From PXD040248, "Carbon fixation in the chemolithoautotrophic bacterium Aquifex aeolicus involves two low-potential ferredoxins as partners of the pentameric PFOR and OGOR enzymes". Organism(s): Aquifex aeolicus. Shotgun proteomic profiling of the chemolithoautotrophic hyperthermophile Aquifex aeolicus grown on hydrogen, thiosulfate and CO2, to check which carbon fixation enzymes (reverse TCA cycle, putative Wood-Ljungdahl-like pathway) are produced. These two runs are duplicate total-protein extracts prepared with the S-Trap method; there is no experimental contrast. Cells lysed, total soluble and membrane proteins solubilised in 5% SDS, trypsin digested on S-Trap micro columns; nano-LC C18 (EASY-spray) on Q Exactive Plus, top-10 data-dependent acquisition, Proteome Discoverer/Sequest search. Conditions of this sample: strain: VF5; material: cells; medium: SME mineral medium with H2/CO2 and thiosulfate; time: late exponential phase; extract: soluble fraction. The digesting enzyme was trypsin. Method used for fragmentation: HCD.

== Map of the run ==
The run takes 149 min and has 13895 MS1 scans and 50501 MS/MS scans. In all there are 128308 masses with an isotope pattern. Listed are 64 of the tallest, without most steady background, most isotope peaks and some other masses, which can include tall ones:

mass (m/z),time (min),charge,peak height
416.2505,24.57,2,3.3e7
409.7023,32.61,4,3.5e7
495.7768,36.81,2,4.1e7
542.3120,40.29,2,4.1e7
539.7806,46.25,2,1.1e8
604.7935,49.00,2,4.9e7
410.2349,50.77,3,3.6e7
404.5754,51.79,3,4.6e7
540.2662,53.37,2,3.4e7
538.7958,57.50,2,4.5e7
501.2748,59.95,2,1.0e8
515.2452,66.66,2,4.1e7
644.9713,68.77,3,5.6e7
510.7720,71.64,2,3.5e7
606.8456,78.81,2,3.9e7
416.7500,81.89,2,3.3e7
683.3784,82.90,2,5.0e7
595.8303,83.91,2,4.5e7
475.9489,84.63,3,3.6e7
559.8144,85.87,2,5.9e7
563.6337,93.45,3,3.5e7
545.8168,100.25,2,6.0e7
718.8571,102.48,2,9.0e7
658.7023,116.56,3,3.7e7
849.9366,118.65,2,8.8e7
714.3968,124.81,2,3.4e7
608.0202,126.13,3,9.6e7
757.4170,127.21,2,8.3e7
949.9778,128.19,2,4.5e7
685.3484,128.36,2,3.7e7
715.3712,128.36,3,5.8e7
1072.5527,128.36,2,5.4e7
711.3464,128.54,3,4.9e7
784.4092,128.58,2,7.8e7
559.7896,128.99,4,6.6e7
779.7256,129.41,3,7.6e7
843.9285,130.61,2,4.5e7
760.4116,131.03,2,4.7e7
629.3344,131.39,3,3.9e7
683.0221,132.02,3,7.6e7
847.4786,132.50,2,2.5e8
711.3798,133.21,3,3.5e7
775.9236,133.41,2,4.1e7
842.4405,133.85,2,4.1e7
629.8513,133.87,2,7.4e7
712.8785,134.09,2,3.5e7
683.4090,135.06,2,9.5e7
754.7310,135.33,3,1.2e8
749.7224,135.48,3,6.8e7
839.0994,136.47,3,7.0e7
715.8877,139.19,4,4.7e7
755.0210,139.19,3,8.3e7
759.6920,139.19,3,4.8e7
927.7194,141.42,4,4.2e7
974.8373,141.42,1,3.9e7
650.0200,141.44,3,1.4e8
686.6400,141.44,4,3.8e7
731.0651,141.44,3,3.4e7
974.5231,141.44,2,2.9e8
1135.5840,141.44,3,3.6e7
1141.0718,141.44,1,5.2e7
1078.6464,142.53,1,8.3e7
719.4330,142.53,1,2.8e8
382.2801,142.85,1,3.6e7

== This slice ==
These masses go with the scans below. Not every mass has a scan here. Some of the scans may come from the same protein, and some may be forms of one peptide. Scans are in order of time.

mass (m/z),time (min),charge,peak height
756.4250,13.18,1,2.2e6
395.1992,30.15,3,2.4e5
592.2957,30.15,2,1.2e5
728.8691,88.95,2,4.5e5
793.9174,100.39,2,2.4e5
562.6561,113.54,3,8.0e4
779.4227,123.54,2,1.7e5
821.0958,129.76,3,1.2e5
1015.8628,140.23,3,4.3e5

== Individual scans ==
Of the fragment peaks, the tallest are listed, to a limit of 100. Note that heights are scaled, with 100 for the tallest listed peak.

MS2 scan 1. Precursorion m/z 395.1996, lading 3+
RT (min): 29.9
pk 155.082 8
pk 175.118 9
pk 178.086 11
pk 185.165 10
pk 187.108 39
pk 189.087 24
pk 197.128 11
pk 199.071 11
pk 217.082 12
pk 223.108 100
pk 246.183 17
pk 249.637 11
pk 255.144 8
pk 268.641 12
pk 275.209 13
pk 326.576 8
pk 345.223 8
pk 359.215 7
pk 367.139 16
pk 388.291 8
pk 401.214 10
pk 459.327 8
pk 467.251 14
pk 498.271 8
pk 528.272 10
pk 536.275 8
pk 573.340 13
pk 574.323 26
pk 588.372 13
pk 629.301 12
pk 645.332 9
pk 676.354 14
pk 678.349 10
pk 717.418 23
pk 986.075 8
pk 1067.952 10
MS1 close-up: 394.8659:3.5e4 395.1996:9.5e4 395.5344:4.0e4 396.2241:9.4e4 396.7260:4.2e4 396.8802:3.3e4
Annotated peaks: 223.108 a2; 717.418 y6; 467.251 y8^2; 275.209 y2; 588.372 y5; 459.327 y4; 388.291 y3; 359.215 y6^2
Candidate: SYDTEEALKK - 99%

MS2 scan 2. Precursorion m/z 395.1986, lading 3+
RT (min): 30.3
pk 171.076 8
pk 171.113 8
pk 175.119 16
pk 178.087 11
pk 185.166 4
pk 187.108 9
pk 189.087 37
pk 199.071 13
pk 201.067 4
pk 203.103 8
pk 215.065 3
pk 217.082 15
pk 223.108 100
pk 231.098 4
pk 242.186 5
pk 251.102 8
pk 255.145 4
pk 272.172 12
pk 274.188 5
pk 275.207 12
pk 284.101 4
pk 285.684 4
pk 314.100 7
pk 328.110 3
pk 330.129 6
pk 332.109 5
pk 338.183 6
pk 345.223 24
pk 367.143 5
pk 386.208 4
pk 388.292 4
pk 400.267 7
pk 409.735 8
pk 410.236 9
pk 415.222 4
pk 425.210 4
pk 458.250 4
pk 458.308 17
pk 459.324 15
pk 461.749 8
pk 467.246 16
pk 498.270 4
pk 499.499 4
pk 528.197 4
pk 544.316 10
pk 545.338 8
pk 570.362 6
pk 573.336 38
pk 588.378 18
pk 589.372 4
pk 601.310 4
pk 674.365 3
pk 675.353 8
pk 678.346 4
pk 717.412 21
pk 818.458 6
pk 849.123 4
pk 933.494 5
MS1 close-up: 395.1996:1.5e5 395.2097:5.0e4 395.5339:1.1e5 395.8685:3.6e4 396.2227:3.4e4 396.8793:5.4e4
Same precursor as scan 1 and at about the same time. Recurring here: scan 1's y2, y3, y4, y5, y6 and y8^2.
Annotated peaks: 223.108 a2; 717.412 y6; 588.378 y5; 467.246 y8^2; 459.324 y4; 275.207 y2; 410.236 y7^2 M+1; 409.735 y7^2; 251.102 b2; 818.458 y7; 330.129 int(EEA); 570.362 y5-H2O; 933.494 y8; 388.292 y3; 285.684 y5-H2O^2
Candidate: SYDTEEALKK - 99%

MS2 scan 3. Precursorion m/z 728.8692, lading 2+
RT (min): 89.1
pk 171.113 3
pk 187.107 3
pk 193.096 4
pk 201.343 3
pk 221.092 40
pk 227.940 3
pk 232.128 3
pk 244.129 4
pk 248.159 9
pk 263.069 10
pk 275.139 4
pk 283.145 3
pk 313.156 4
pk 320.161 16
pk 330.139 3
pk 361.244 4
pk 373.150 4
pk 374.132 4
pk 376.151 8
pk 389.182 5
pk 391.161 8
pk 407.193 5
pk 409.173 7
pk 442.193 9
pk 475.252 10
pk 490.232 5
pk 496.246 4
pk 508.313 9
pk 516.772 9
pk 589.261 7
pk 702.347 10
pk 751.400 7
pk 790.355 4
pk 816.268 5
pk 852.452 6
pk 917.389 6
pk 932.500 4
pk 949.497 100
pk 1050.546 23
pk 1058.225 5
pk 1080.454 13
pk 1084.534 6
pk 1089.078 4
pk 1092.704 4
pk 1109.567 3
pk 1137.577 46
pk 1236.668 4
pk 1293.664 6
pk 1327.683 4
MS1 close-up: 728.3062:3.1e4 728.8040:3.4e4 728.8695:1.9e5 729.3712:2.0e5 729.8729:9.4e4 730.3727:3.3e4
Annotated peaks: 949.497 y8; 1137.577 y10; 221.092 b2; 1050.546 y9; 320.161 b3; 702.347 int(PTNEFI); 475.252 y8^2; 508.313 y4; 248.159 y2; 516.772 y9-H2O^2; 442.193 int(PTNE); 391.161 int(NEF); 589.261 int(PTNEF); 751.400 y6; 852.452 y7; 1293.664 y12; 389.182 b4-H2O; 490.232 b5-H2O; 407.193 b4; 373.150 int(NEF-H2O); 193.096 a2; 244.129 int(GVS); 361.244 y3; 187.107 int(VS)
Candidate: YGVSTPTNEFITK - 99%

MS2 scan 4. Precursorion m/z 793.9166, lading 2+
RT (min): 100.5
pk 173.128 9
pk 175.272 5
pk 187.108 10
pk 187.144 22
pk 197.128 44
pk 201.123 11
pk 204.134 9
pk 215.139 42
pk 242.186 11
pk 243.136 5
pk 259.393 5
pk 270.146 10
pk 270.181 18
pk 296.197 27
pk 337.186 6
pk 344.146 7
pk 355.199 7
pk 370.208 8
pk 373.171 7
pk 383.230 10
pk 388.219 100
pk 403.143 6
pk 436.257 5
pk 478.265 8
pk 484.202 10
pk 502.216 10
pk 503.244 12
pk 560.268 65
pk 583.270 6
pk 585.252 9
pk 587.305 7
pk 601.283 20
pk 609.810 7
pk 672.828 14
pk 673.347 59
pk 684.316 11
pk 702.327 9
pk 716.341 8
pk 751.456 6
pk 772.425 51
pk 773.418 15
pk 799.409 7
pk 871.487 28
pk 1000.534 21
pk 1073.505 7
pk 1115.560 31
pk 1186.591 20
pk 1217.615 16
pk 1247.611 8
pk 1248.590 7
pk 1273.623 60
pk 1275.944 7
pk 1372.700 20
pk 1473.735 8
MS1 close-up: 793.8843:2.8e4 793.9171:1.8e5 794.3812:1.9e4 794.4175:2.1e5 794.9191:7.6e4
Annotated peaks: 388.219 y4; 560.268 y6; 1273.623 y13; 673.347 y7; 772.425 y8; 197.128 b2-H2O; 215.139 b2; 1115.560 y11; 871.487 y9; 296.197 b3-H2O; 187.144 a2; 1000.534 y10; 1372.700 y14; 1186.591 y12; 270.181 int(VIG); 503.244 y5; 201.123 int(TV); 383.230 b4-H2O; 187.108 y2-NH3; 204.134 y2; 173.128 int(TV-CO); 1473.735 y15; 370.208 y4-H2O; 716.341 b7; 373.171 int(VSAD); 587.305 b6; 344.146 int(DEV); 403.143 int(SADE)
Candidate: ITVSADEVVIGDPSGK - 99%

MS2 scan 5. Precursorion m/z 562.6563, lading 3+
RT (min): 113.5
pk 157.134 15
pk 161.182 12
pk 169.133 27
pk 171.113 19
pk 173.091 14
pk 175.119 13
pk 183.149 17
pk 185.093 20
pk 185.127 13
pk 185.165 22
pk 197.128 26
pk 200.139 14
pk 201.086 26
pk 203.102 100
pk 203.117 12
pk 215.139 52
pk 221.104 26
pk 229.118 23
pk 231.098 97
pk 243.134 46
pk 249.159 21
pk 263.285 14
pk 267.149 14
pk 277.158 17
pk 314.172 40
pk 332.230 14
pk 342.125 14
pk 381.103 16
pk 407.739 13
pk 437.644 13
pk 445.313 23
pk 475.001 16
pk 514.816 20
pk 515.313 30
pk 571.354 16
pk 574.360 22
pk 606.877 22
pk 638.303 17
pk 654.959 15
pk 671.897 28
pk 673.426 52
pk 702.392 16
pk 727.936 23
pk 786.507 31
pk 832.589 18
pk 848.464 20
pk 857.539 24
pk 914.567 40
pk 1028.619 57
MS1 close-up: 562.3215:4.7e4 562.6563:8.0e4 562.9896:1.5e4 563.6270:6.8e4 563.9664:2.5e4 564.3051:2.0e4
Annotated peaks: 203.102 a2; 231.098 b2; 1028.619 y10; 673.426 y6; 215.139 int(EI-CO); 243.134 int(EI); 314.172 int(IEA); 914.567 y9; 786.507 y7; 515.313 y10^2 M+1; 201.086 int(EA); 857.539 y8; 727.936 y14^2; 229.118 int(VE); 445.313 y4; 606.877 y12^2; 574.360 y5; 514.816 y10^2; 171.113 int(LG); 571.354 y11^2; 157.134 int(AL-CO); 173.091 int(EA-CO); 332.230 y3; 185.127 int(AL)
Candidate: TEIEALNGAIVELGKK selected as M+1 - 99%

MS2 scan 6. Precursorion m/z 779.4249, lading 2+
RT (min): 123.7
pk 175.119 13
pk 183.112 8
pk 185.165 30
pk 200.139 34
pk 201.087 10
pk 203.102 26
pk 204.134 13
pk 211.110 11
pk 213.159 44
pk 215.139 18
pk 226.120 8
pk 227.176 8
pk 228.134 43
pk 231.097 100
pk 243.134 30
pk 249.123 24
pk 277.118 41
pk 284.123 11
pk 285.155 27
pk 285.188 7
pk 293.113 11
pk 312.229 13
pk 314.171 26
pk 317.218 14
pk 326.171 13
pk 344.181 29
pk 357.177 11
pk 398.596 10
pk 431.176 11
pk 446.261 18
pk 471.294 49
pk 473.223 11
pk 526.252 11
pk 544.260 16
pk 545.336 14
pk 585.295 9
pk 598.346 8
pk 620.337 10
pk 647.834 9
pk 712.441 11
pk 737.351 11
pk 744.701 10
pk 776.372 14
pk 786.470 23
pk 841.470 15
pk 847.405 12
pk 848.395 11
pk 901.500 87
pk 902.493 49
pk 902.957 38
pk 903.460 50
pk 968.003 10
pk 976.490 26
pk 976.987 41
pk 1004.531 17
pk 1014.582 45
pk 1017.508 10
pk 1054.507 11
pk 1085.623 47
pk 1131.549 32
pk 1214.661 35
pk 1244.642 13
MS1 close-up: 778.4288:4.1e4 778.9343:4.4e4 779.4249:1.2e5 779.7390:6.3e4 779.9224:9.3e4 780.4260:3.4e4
Annotated peaks: 231.097 b2; 901.500 y9; 1085.623 y11; 1014.582 y10; 1214.661 y12; 344.181 b3; 203.102 a2; 314.171 int(IEA); 786.470 y8; 446.261 y4; 544.260 b5; 317.218 y3; 204.134 y2; 326.171 b3-H2O; 526.252 b5-H2O; 357.177 int(ALN(deam)G); 473.223 b4
Candidate: TEIEALN(deam)GAIVELGK - 99%

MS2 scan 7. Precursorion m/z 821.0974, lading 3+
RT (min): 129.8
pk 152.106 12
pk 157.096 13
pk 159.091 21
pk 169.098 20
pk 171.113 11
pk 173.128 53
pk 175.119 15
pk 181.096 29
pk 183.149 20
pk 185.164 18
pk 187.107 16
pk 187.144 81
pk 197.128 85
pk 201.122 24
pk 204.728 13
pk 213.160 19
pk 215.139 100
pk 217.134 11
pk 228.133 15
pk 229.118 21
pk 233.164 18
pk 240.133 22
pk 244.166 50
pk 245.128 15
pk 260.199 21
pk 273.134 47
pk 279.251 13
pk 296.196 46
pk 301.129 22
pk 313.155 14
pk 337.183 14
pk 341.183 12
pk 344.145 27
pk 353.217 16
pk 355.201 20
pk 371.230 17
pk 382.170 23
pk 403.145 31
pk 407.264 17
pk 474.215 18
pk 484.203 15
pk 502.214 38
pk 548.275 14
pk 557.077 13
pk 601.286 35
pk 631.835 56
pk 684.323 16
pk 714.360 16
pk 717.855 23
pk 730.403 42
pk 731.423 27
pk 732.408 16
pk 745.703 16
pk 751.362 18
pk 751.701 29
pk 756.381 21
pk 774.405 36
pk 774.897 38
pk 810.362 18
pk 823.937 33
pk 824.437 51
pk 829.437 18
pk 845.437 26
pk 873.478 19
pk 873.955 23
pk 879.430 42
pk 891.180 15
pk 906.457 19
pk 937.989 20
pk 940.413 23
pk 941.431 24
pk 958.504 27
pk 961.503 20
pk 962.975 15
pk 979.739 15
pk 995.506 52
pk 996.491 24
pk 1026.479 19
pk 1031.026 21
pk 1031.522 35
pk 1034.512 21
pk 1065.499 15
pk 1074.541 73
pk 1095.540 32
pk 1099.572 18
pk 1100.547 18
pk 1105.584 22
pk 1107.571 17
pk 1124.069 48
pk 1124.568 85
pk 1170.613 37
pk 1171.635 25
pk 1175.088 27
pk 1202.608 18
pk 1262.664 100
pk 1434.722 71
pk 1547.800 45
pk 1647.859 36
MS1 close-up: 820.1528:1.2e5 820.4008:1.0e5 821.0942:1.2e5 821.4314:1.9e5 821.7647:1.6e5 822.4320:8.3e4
Compared with scan 4, this peptide measures about 874.45 Da heavier. The peaks in common include scan 4's b2. Shifted by that mass: scan 4's y4 to 1262.664 (y11 here), y6 to 1434.722 (y13 here), y7 to 1547.800 (y14 here).
Annotated peaks: 1262.664 y11; 215.139 b2; 197.128 b2-H2O; 1124.568 y21^2 M+1; 187.144 a2; 1074.541 y20^2; 1434.722 y13; 631.835 y11^2; 995.506 y18^2; 824.437 y15^2 M+1; 1124.069 y21^2; 296.196 b3-H2O; 1547.800 y14; 774.405 y14^2; 1031.522 y19^2 M+1; 823.937 y15^2; 403.145 int(SADE); 344.145 int(DEV); 717.855 y13^2; 260.199 y2; 1031.026 y19^2; 937.989 y17^2; 873.478 y16^2; 407.264 y3
Candidate: ITVSADEVVIGDPSGKIDEEFLK - 99%

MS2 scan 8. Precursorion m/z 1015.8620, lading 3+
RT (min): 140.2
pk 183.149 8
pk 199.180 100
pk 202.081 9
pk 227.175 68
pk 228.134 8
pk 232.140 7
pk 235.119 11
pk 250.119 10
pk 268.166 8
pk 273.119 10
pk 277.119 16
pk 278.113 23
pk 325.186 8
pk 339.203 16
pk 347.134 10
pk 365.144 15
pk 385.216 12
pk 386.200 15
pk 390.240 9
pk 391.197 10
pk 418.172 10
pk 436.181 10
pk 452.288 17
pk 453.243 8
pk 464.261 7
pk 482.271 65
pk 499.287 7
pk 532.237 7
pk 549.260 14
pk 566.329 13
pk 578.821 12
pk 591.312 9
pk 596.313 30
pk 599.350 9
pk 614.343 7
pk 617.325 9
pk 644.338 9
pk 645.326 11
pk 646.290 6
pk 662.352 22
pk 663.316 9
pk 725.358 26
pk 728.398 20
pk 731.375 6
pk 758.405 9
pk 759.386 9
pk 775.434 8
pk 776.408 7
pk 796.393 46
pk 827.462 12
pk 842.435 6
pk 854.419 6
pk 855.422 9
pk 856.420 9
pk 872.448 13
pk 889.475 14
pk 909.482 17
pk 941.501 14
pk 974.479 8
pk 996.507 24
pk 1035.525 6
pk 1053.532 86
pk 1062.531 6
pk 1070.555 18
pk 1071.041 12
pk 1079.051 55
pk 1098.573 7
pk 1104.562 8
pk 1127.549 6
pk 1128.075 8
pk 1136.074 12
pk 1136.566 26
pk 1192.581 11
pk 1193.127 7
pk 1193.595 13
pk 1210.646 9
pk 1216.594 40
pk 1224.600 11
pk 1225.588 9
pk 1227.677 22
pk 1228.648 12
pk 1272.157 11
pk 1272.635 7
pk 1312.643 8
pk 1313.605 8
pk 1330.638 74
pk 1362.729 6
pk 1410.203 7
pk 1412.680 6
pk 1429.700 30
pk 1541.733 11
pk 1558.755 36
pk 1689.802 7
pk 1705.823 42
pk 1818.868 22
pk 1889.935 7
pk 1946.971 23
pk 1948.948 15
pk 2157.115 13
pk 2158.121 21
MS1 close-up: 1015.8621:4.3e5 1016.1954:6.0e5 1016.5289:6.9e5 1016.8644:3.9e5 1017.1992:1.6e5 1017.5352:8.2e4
Annotated peaks: 199.180 a2; 1053.532 y10; 1330.638 y12; 227.175 b2; 482.271 y4; 1079.051 y20^2; 796.393 y7; 1705.823 y15; 1216.594 y11; 1558.755 y14; 596.313 y5; 1429.700 y13; 725.358 y6; 1136.566 y21^2 M+1; 996.507 y9; 1946.971 y18; 278.113 int(YN); 662.352 b6; 1227.677 b12; 2158.121 y20 M+1; 452.288 int(PLGAL); 909.482 y8; 277.119 int(FE); 339.203 int(PLGA); 365.144 int(YNS); 386.200 int(NSAL); 889.475 b8; 2157.115 y20; 872.448 b8-NH3; 385.216 y3; 1136.074 y21^2; 1541.733 y14-NH3; 235.119 int(PH); 645.326 b6-NH3; 436.181 int(YNSA); 250.119 int(YN-CO); 347.134 int(YNS-H2O); 273.119 int(NSA); 391.197 int(IYN); 390.240 b3; 1210.646 b12-NH3; 202.081 int(NS); 758.405 b7-NH3; 591.312 b5; 644.338 b6-H2O; 599.350 int(PLGALF); 1313.605 y12-NH3; 268.166 int(PLG); 228.134 int(LN); 325.186 int(LNP); 775.434 b7; 1889.935 y17; 464.261 y4-H2O; 1410.203 y26^2; 1035.525 y10-H2O; 1412.680 y13-NH3; 1127.549 y21-NH3^2
Candidate: IIYNSALNPLGALFEVNYGSLAENPHTK - 99%

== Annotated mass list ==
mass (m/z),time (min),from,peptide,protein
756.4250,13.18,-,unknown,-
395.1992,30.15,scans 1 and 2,SYDTEEALKK,aq_1727
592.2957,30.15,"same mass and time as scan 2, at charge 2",SYDTEEALKK,aq_1727
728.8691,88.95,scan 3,YGVSTPTNEFITK,aq_1727
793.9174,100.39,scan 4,ITVSADEVVIGDPSGK,aq_1727
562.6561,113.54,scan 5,TEIEALNGAIVELGKK selected as M+1,aq_1727
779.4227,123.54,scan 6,TEIEALN(deam)GAIVELGK,aq_1727
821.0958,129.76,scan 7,ITVSADEVVIGDPSGKIDEEFLK,aq_1727
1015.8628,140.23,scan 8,IIYNSALNPLGALFEVNYGSLAENPHTK,aq_1727

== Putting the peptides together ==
- Scans 1, 2, 3, 4, 5, 6, 7 and 8: 7 peptides of 2-dehydropantoate 2-reductase (aq_1727, O67619). These scans cover residues 75-84, 136-158, 185-212 and 269-297 of its 310 residues.